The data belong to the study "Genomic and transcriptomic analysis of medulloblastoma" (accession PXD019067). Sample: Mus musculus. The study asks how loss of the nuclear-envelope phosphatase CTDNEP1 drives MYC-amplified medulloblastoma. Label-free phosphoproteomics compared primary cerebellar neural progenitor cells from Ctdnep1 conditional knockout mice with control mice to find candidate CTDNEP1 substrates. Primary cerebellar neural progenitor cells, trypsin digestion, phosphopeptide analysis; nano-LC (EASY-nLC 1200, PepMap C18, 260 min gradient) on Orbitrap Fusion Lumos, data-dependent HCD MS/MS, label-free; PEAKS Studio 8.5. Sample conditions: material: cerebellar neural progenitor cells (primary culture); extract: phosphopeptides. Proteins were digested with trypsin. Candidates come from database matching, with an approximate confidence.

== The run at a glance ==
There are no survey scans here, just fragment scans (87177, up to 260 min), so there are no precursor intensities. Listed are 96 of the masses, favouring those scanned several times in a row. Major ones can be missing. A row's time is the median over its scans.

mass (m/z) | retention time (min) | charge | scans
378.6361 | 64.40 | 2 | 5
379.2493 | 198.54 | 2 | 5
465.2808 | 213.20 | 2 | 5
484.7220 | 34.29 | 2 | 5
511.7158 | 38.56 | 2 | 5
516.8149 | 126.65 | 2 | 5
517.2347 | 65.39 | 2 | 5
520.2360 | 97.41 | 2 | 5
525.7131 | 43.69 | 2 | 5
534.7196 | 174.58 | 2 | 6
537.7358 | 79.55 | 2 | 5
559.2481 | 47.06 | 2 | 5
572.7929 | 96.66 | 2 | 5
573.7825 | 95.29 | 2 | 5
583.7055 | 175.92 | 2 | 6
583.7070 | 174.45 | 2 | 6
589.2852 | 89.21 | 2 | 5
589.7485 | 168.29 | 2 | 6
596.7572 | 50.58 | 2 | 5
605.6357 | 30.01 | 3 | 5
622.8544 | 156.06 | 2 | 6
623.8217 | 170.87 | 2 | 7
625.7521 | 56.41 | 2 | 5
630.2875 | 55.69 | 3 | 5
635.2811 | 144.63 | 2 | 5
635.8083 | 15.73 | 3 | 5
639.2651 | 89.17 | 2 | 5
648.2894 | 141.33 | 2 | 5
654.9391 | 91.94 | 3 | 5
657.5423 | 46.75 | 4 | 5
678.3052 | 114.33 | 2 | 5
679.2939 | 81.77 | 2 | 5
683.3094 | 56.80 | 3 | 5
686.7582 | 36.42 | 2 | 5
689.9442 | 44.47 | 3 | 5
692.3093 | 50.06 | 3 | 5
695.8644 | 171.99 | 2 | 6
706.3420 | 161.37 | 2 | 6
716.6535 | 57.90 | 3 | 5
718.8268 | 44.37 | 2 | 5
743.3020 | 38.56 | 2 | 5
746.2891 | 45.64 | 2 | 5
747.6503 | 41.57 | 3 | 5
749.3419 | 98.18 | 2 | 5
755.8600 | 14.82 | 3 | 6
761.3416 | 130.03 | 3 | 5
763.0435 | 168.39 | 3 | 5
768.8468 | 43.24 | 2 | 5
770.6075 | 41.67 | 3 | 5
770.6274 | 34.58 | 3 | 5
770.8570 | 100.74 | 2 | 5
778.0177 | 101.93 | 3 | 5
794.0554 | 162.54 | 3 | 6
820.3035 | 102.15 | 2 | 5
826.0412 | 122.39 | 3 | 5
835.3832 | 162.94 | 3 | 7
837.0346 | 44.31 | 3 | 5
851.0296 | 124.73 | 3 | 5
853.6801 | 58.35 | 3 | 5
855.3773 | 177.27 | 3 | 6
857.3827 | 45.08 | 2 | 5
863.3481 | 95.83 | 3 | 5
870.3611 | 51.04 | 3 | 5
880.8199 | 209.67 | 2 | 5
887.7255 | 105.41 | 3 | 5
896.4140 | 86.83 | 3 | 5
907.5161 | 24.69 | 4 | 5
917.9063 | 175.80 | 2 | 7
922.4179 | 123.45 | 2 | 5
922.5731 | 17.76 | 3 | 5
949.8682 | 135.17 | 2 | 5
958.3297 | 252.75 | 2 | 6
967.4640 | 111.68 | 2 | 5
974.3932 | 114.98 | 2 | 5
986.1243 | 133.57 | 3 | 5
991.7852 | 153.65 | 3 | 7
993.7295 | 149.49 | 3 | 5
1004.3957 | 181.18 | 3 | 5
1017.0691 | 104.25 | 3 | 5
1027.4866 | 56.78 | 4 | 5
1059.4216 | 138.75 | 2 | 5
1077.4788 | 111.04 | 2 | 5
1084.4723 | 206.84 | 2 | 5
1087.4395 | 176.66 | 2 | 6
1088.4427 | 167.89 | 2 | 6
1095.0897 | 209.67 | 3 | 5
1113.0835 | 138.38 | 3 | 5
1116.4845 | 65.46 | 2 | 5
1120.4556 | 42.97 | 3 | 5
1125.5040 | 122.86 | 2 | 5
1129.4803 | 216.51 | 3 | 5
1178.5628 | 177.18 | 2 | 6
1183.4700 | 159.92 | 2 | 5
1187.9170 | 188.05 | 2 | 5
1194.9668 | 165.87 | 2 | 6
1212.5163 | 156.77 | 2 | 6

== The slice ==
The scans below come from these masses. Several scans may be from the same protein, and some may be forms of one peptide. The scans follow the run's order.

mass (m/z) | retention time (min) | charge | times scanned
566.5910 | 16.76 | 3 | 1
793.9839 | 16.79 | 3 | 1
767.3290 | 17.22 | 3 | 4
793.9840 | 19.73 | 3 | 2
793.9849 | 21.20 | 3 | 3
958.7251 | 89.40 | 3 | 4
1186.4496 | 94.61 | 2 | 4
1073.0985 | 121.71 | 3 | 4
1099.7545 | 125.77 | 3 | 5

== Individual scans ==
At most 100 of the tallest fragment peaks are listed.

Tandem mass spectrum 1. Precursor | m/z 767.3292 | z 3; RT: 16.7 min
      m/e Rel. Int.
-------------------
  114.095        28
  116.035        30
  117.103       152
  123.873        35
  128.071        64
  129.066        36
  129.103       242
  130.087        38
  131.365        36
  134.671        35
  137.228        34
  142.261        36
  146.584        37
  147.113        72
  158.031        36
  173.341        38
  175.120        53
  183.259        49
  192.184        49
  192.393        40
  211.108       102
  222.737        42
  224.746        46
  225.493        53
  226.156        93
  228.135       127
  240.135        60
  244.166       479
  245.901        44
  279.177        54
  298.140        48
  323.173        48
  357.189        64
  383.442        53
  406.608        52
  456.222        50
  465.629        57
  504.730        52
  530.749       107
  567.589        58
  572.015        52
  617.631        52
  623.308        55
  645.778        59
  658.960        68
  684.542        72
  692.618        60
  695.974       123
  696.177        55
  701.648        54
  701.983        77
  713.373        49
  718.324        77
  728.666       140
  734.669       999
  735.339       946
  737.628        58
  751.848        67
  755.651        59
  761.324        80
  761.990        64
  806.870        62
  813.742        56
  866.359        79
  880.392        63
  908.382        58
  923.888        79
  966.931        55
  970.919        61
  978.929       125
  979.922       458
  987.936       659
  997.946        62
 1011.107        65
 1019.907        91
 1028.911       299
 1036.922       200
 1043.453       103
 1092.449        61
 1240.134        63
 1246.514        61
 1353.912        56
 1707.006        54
Peak assignments: y1-H2O at 129.103, y1-NH3 at 130.087, y1 at 147.113, b2-NH3 at 211.108, y2-H2O at 226.156, b2 at 228.135, y2 at 244.166, b3-NH3 at 298.140, y9^2+ at 530.749, precursor-H3PO4^3+ at 734.669, precursor-H2O^3+ at 761.324, y15-H3PO4^2+ at 880.392, b17-H3PO4^2+ at 979.922, y17-H3PO4^2+ at 987.936, b17-H2O^2+ at 1019.907, b17^2+ at 1028.911, y17^2+ at 1036.922, y18-NH3^2+ at 1092.449
Top candidate: VQSQEETRS[Phospho]DEEDRASEPK
Match confidence: 0.50
Other possibilities: VQSQEET[Phospho]RSDEEDRASEPK, 0.30; VQSQEETRSDEEDRAS[Phospho]EPK, 0.05
Too few site-determining ions to place the modification firmly.

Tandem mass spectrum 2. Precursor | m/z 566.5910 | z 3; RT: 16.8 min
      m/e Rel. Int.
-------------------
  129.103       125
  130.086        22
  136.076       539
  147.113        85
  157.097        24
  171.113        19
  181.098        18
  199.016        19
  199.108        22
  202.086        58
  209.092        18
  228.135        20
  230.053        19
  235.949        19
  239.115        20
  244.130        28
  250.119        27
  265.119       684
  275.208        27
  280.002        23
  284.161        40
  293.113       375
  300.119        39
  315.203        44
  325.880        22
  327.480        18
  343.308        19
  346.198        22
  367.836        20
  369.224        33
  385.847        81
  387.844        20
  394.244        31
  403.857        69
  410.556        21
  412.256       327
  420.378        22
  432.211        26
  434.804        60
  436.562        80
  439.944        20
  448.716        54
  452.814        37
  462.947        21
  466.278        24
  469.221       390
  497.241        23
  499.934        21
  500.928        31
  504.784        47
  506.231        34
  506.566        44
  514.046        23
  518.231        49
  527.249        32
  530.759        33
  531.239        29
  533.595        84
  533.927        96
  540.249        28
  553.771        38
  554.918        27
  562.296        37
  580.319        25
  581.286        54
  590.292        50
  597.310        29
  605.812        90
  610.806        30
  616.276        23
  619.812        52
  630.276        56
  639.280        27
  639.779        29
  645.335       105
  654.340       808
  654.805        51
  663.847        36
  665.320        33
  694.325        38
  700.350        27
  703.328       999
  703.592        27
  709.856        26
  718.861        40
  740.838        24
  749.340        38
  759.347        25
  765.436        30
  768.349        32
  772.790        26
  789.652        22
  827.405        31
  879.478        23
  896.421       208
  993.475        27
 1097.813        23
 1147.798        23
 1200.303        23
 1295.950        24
Peak assignments: y1-H2O at 129.103, y1-NH3 at 130.086, Imm-Y at 136.076, y1 at 147.113, int(DK) at 244.130, a2 at 265.119, b2 at 293.113, int(PSD) at 300.119, y3 at 315.203, y4-H2O at 394.244, y4 at 412.256, y7^2+ at 432.211, y12^3+ at 469.221, y9-H3PO4^2+ at 504.784, precursor-H3PO4^3+ at 533.927, y9^2+ at 553.771, y10-H3PO4^2+ at 562.296, y11-H3PO4^2+ at 605.812, y12-H3PO4^2+ at 654.340, y11^2+ at 654.805, y12-H2O^2+ at 694.325, y12^2+ at 703.328, y13-H3PO4^2+ at 718.861, y7-H3PO4 at 765.436
Top candidate: YEPSDKDRQS[Phospho]PPAK
Match confidence: 0.99

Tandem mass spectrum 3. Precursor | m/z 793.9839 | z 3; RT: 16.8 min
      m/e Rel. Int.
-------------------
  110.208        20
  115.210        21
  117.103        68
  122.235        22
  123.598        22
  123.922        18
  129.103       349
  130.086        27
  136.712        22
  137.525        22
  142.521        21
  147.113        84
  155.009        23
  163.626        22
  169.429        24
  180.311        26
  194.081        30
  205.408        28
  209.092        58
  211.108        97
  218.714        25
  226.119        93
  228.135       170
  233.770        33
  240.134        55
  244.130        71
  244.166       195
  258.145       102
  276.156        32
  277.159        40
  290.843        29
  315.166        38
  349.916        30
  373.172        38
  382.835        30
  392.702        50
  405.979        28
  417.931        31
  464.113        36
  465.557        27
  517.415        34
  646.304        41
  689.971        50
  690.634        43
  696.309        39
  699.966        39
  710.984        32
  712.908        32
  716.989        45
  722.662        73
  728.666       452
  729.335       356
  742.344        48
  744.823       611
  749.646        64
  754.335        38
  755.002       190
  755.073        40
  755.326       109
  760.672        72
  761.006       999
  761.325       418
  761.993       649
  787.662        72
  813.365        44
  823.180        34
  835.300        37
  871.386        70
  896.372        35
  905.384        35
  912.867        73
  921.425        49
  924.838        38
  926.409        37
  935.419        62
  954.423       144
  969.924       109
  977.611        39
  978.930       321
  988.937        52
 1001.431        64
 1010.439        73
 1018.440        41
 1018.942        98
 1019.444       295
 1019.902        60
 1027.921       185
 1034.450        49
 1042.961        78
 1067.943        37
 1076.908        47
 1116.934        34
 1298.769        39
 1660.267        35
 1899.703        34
Peak assignments: y1-H2O at 129.103, y1-NH3 at 130.086, y1 at 147.113, b2-NH3 at 211.108, b2 at 228.135, y2 at 244.166, b3 at 315.166, y7-H3PO4^2+ at 392.702, precursor-H3PO4^3+ at 761.325, b17-H3PO4^2+ at 1019.902, y17-H3PO4^2+ at 1027.921, y17^2+ at 1076.908
Top candidate: VQSQEETRS[Phospho]DEEDRAS[Phospho]EPK
Match confidence: 0.45
Other possibilities: VQS[Phospho]QEETRSDEEDRAS[Phospho]EPK, 0.20; VQSQEET[Phospho]RSDEEDRAS[Phospho]EPK, 0.15
Too few site-determining ions to place the modification firmly.

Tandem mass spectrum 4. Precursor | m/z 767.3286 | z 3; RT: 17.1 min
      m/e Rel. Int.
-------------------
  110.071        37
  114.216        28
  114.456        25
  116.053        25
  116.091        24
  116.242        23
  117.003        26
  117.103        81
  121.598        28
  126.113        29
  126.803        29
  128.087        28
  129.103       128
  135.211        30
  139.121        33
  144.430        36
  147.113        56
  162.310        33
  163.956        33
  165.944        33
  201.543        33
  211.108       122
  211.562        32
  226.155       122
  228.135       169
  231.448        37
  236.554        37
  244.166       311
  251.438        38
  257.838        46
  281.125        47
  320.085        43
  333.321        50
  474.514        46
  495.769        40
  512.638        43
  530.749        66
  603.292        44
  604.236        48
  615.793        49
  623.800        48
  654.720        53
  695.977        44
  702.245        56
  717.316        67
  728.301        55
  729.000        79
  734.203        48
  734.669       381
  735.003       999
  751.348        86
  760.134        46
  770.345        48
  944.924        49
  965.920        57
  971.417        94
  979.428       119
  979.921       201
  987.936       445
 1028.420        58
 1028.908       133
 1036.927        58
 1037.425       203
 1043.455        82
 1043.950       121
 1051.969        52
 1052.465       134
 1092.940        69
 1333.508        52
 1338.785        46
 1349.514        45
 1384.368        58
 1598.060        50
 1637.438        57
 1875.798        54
Peak assignments: y1-H2O at 129.103, y1 at 147.113, b2-NH3 at 211.108, y2-H2O at 226.155, b2 at 228.135, y2 at 244.166, y9^2+ at 530.749, precursor-H3PO4^3+ at 734.669, y13-H3PO4^2+ at 751.348, b17-H3PO4^2+ at 979.921, y17-H3PO4^2+ at 987.936, y17-NH3^2+ at 1028.420, b17^2+ at 1028.908, y17^2+ at 1036.927, y18-H3PO4^2+ at 1051.969
Top candidate: VQSQEETRS[Phospho]DEEDRASEPK
Match confidence: 0.50
Other possibilities: VQSQEET[Phospho]RSDEEDRASEPK, 0.25; VQSQEETRSDEEDRAS[Phospho]EPK, 0.05; VQS[Phospho]QEETRSDEEDRASEPK, 0.05
Too few site-determining ions to place the modification firmly.

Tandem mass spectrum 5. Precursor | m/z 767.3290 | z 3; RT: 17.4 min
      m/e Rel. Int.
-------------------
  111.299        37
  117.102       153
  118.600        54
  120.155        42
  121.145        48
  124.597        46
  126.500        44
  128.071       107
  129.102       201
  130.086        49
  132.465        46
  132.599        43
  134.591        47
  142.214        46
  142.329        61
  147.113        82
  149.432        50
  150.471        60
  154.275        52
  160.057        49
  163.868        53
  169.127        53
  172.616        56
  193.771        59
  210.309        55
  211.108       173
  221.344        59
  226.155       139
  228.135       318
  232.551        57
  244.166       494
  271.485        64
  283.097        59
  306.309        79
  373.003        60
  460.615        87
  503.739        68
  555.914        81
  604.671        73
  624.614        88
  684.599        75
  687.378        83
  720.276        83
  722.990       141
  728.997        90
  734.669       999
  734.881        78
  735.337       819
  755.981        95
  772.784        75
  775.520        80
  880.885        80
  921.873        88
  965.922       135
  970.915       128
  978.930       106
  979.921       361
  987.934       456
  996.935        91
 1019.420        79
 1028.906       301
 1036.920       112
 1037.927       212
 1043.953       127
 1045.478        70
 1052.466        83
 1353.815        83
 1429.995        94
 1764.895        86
Peak assignments: y1-H2O at 129.102, y1-NH3 at 130.086, y1 at 147.113, b2-NH3 at 211.108, y2-H2O at 226.155, b2 at 228.135, y2 at 244.166, y6 at 687.378, precursor-H3PO4^3+ at 734.669, y15-NH3^2+ at 880.885, b17-H3PO4^2+ at 979.921, y17-H3PO4^2+ at 987.934, b17^2+ at 1028.906, y17^2+ at 1036.920
Top candidate: VQS[Phospho]QEETRSDEEDRASEPK
Match confidence: 0.30
Other possibilities: VQSQEETRS[Phospho]DEEDRASEPK, 0.15; VQSQEET[Phospho]RSDEEDRASEPK, 0.05; VQSQEETRSDEEDRAS[Phospho]EPK, 0.05
Too few site-determining ions to place the modification firmly.

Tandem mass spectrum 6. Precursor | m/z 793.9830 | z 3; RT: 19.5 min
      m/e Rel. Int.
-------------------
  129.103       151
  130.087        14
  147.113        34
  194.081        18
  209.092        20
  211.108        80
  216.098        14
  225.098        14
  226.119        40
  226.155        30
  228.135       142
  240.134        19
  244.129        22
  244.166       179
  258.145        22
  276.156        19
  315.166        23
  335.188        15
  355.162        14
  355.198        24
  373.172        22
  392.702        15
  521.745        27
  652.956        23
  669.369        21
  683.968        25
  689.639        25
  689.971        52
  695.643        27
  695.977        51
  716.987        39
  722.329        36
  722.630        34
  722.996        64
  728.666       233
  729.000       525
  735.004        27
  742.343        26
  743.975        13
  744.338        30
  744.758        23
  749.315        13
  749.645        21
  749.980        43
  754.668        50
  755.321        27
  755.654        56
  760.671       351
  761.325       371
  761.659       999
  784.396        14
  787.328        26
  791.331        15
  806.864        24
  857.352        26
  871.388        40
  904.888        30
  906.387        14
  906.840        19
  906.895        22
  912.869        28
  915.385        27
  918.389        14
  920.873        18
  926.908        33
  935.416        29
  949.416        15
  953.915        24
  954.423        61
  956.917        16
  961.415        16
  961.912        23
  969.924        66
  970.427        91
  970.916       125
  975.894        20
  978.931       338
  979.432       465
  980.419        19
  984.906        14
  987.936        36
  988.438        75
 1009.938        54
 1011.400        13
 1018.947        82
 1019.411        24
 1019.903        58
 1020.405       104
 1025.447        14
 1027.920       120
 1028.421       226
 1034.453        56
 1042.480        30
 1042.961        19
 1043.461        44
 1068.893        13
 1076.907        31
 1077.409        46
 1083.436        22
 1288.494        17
Peak assignments: y1-H2O at 129.103, y1-NH3 at 130.087, y1 at 147.113, b2-NH3 at 211.108, y2-H2O at 226.155, b2 at 228.135, y2 at 244.166, b3 at 315.166, y6-H3PO4^2+ at 335.188, y3-H2O at 355.198, y7-H3PO4^2+ at 392.702, y9-H3PO4^2+ at 521.745, y6-H3PO4 at 669.369, precursor-H3PO4^3+ at 761.325, y7-H3PO4 at 784.396, y13-H3PO4^2+ at 791.331, b15^2+ at 920.873, b17-H3PO4^2+ at 1019.903, b17-H3PO4^2+ isotope at 1020.405, y17-H3PO4^2+ at 1027.920, y17-H3PO4^2+ isotope at 1028.421, y9-H3PO4 at 1042.480, b17^2+ at 1068.893, y17^2+ at 1076.907, y17^2+ isotope at 1077.409
Top candidate: VQSQEETRS[Phospho]DEEDRAS[Phospho]EPK
Match confidence: 0.60
Other possibilities: VQSQEET[Phospho]RSDEEDRAS[Phospho]EPK, 0.30; VQS[Phospho]QEETRSDEEDRAS[Phospho]EPK, 0.05
Too few site-determining ions to place the modification firmly.

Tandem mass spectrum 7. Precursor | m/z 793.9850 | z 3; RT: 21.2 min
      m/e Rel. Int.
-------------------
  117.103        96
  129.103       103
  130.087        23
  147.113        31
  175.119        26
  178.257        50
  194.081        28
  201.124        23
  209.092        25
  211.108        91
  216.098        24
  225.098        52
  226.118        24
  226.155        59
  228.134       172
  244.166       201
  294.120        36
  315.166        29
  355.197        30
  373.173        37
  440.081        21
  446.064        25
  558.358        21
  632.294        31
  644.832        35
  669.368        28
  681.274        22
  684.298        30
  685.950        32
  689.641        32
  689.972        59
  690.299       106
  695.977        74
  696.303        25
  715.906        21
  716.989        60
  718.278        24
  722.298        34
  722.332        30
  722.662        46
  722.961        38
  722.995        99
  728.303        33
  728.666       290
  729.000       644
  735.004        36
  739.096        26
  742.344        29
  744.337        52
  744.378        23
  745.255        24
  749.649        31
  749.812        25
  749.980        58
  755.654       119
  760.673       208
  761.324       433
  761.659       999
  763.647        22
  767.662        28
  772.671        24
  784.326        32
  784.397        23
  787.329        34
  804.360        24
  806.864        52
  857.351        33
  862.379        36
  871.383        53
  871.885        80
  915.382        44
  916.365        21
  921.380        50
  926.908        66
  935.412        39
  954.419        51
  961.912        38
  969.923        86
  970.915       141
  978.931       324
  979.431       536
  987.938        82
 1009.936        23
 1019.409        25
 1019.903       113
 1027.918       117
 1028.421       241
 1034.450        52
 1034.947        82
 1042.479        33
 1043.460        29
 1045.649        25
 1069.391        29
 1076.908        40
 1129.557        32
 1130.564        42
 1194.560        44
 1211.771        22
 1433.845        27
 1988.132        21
Peak assignments: y1-H2O at 129.103, y1-NH3 at 130.087, y1 at 147.113, b2-NH3 at 211.108, y2-H2O at 226.155, b2 at 228.134, y2 at 244.166, y3-H2O at 355.197, y6-H3PO4 at 669.368, y17^3+ at 718.278, y12^2+ at 749.812, precursor-H3PO4^3+ at 761.324, precursor-H3PO4^3+ isotope at 761.659, y7-H3PO4 at 784.397, b15-H3PO4^2+ at 871.885, b17-H3PO4^2+ at 1019.903, y17-H3PO4^2+ at 1027.918, y17-H3PO4^2+ isotope at 1028.421, y9-H3PO4 at 1042.479, y17^2+ at 1076.908
Top candidate: VQS[Phospho]QEETRSDEEDRAS[Phospho]EPK
Match confidence: 0.40
Other possibilities: VQSQEET[Phospho]RSDEEDRAS[Phospho]EPK, 0.35; VQSQEETRS[Phospho]DEEDRAS[Phospho]EPK, 0.15
Too few site-determining ions to place the modification firmly.

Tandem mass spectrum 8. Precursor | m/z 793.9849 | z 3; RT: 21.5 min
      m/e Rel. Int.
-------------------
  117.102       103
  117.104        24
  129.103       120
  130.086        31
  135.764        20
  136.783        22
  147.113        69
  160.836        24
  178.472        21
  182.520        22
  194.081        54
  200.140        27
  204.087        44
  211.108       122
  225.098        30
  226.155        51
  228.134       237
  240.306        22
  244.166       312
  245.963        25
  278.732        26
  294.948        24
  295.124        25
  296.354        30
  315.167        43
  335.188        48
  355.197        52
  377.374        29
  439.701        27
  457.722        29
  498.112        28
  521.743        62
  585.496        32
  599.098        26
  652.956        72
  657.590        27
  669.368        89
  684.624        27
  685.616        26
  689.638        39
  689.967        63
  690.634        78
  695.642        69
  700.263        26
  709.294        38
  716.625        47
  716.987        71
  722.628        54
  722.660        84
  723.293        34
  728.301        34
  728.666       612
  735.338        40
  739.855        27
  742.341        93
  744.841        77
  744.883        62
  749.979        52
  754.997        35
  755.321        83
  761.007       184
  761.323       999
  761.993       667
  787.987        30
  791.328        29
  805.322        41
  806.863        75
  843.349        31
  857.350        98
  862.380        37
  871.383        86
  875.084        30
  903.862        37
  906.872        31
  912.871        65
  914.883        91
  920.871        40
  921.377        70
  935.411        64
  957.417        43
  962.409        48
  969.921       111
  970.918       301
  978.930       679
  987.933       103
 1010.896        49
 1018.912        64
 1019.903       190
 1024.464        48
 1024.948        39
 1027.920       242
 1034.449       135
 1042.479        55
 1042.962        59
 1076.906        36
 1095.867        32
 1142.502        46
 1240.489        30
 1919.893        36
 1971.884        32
Peak assignments: y1-H2O at 129.103, y1-NH3 at 130.086, y1 at 147.113, a2 at 200.140, b2-NH3 at 211.108, y2-H2O at 226.155, b2 at 228.134, y2 at 244.166, b3 at 315.167, y6-H3PO4^2+ at 335.188, y3-H2O at 355.197, y9-H3PO4^2+ at 521.743, y6-H3PO4 at 669.368, precursor-H3PO4^3+ at 761.323, precursor-H2O^3+ at 787.987, y13-H3PO4^2+ at 791.328, b15^2+ at 920.871, b15^2+ isotope at 921.377, b17-H3PO4^2+ at 1019.903, y17-H3PO4^2+ at 1027.920, y9-H3PO4 at 1042.479, y17^2+ at 1076.906, b10-H3PO4 at 1142.502, b10 at 1240.489
Top candidate: VQSQEETRS[Phospho]DEEDRAS[Phospho]EPK
Match confidence: 0.50
Other possibilities: VQSQEET[Phospho]RSDEEDRAS[Phospho]EPK, 0.35
Too few site-determining ions to place the modification firmly.

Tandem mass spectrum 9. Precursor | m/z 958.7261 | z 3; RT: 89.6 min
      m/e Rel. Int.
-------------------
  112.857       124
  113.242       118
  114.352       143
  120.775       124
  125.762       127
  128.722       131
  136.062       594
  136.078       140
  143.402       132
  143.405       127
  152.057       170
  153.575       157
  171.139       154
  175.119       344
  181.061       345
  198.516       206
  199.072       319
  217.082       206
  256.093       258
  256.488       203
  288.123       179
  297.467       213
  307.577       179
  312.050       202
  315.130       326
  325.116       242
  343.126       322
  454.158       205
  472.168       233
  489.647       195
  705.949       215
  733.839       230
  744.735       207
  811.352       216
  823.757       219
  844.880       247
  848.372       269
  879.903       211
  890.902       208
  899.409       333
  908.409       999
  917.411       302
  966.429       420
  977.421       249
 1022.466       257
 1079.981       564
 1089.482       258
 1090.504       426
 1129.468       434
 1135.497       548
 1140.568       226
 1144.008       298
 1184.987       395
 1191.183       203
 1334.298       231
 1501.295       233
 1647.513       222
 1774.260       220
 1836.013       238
Peak assignments: y1 at 175.119, b2-H2O at 199.072, b2 at 217.082, b3-H2O at 256.093, int(ENA) at 315.130, b4-H2O at 343.126, b5-H2O at 472.168, y7 at 848.372, y16-H3PO4^2+ at 879.903, y17-H3PO4^2+ at 908.409, y8 at 977.421, y19-H3PO4^2+ at 1022.466, y20-H3PO4^2+ at 1079.981, y9 at 1090.504, y21-H3PO4^2+ at 1144.008
Top candidate: ESGSEQDLDGAGERAS[Phospho]DLEEEENATR
Match confidence: 0.90

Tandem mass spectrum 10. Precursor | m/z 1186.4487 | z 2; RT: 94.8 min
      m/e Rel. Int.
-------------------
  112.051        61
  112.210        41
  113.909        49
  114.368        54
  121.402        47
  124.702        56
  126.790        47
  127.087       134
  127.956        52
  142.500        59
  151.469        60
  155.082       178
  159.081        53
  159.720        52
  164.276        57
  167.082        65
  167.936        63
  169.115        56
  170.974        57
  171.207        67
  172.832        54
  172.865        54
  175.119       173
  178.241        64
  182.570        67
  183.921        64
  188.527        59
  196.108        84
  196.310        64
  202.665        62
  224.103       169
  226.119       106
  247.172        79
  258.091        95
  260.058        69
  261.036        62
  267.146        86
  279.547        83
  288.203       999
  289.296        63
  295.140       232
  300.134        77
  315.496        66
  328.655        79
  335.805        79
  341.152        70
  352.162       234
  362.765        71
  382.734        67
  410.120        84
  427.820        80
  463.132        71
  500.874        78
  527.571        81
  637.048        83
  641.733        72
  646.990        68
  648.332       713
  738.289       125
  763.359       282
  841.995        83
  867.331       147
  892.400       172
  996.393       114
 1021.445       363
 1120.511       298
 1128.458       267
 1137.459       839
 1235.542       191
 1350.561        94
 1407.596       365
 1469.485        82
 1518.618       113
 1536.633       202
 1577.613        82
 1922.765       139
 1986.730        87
Peak assignments: a2 at 127.087, b2 at 155.082, y1 at 175.119, b3 at 226.119, int(PC[Carbamidomethyl]) at 258.091, y2 at 288.203, b5-H3PO4 at 352.162, y6 at 648.332, b8-H3PO4 at 738.289, y7 at 763.359, b9-H3PO4 at 867.331, y8 at 892.400, y18-H3PO4^2+ at 996.393, y9 at 1021.445, y10 at 1120.511, precursor-H3PO4^2+ at 1137.459, y11 at 1235.542, y12 at 1350.561, y13 at 1407.596, y14-H2O at 1518.618, y14 at 1536.633, y17 at 1922.765, b20-H3PO4 at 1986.730
Top candidate: GPAGS[Phospho]PC[Carbamidomethyl]EEGDDVEEDGTSDLR
Match confidence: 0.99

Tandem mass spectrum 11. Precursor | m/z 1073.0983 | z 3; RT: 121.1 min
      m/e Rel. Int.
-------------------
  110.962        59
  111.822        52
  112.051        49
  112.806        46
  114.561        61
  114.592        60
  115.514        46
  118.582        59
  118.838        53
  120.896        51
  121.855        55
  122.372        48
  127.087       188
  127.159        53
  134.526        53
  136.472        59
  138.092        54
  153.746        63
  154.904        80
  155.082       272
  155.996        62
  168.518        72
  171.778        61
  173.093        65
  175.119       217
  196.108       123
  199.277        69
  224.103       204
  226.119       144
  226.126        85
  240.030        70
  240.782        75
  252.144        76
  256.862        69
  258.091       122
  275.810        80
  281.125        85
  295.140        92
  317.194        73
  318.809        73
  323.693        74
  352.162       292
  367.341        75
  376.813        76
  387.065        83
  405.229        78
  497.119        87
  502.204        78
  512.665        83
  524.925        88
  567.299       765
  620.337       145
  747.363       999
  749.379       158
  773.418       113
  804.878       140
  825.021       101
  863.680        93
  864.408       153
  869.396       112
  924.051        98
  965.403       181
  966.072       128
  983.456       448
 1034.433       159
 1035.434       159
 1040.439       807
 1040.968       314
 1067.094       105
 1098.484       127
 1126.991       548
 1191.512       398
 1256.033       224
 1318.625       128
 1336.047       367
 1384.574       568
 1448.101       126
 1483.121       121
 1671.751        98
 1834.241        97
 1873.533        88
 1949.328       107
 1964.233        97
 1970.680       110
Against scan 10, this peptide measures about 845.39 Da heavier. Recurring here: that scan's b2, b3 and y1.
Peak assignments: a2 at 127.087, b2 at 155.082, y1 at 175.119, b3 at 226.119, int(PC[Carbamidomethyl]) at 258.091, b5-H3PO4 at 352.162, y10^2+ at 567.299, y6 at 620.337, y14^2+ at 747.363, y7 at 749.379, y15^2+ at 804.878, y8 at 864.408, y16^2+ at 869.396, y18^2+ at 983.456, precursor-H3PO4^3+ at 1040.439, y19^2+ at 1040.968, precursor-H2O^3+ at 1067.094, y20^2+ at 1098.484, y21^2+ at 1126.991, y22^2+ at 1191.512, y23^2+ at 1256.033, y12-NH3 at 1318.625, y24^2+ at 1336.047, y25^2+ at 1384.574, y28-H3PO4^2+ at 1483.121
Top candidate: GPAGS[Phospho]PC[Carbamidomethyl]EEGDDVEEDGTSDLRDEASSVTR
Match confidence: 0.99

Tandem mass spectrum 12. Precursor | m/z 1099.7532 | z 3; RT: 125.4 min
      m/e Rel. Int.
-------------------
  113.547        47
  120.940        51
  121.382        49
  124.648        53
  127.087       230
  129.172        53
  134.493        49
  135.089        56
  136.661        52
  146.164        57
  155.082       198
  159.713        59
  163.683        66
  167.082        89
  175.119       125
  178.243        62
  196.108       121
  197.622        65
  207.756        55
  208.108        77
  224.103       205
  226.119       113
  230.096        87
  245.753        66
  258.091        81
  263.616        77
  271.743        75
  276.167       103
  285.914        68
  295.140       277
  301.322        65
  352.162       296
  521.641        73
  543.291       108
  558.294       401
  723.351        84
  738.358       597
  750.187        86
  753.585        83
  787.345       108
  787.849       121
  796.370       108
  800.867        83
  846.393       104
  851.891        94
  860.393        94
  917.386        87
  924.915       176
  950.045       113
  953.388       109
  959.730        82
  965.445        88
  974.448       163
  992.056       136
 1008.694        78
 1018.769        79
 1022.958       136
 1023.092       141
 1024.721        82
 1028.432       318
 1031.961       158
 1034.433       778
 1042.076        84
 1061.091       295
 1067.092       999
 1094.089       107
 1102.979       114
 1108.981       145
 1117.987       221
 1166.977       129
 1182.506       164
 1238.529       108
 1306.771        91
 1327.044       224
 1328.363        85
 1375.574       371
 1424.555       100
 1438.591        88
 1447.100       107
Against scan 11, the neutral mass is about 79.96 Da heavier. Shared peaks include scan 11's b2, b3 and y1. Moved by the same mass, divided by the ion's charge: that scan's y14^2+ to 787.345, y21^2+ to 1166.977, y25^2+ to 1424.555.
Peak assignments: a2 at 127.087, b2 at 155.082, y1 at 175.119, b3-H2O at 208.108, b3 at 226.119, int(PC[Carbamidomethyl]-CO) at 230.096, int(PC[Carbamidomethyl]) at 258.091, y2 at 276.167, b5-H3PO4 at 352.162, y10-H3PO4^2+ at 558.294, y14-H3PO4^2+ at 738.358, y14^2+ at 787.345, y14^2+ isotope at 787.849, y8-H3PO4 at 846.393, y16-H3PO4^2+ at 860.393, y17-H3PO4^2+ at 924.915, y18-H3PO4^2+ at 974.448, y27^3+ at 1024.721, y19-H3PO4^2+ at 1031.961, precursor-H3PO4^3+ at 1067.092, y21-H3PO4^2+ at 1117.987, y21^2+ at 1166.977, y22-H3PO4^2+ at 1182.506, y24-H3PO4^2+ at 1327.044, y25-H3PO4^2+ at 1375.574, y25^2+ at 1424.555
Top candidate: GPAGS[Phospho]PC[Carbamidomethyl]EEGDDVEEDGTSDLRDEAS[Phospho]SVTR
Match confidence: 0.60
Other possibilities: GPAGS[Phospho]PC[Carbamidomethyl]EEGDDVEEDGTSDLRDEASS[Phospho]VTR, 0.35
Too few site-determining ions to place the modification firmly.

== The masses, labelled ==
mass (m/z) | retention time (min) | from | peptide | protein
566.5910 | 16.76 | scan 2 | YEPSDKDRQS[Phospho]PPAK | Zc3h18
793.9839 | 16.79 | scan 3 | VQSQEETRS[Phospho]DEEDRAS[Phospho]EPK (site uncertain) | Zc3h18
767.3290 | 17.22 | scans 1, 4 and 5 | VQSQEETRS[Phospho]DEEDRASEPK (site uncertain) | Zc3h18
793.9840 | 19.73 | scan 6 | VQSQEETRS[Phospho]DEEDRAS[Phospho]EPK (site uncertain) | Zc3h18
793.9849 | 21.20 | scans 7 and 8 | VQSQEETRS[Phospho]DEEDRAS[Phospho]EPK (site uncertain) | Zc3h18
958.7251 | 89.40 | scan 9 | ESGSEQDLDGAGERAS[Phospho]DLEEEENATR | Zc3h18
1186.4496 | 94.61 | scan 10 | GPAGS[Phospho]PC[Carbamidomethyl]EEGDDVEEDGTSDLR | Zc3h18
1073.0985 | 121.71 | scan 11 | GPAGS[Phospho]PC[Carbamidomethyl]EEGDDVEEDGTSDLRDEASSVTR | Zc3h18
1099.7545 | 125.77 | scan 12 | GPAGS[Phospho]PC[Carbamidomethyl]EEGDDVEEDGTSDLRDEAS[Phospho]SVTR (site uncertain) | Zc3h18

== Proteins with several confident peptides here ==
- Scans 1, 2, 3, 4, 6, 7, 8, 9, 10, 11 and 12: 5 peptides of Zinc finger CCCH domain-containing protein 18 (Zc3h18, Q0P678). These scans cover residues 30-74, 88-117 and 829-842 of its 948 residues. Scan 5 may belong here too.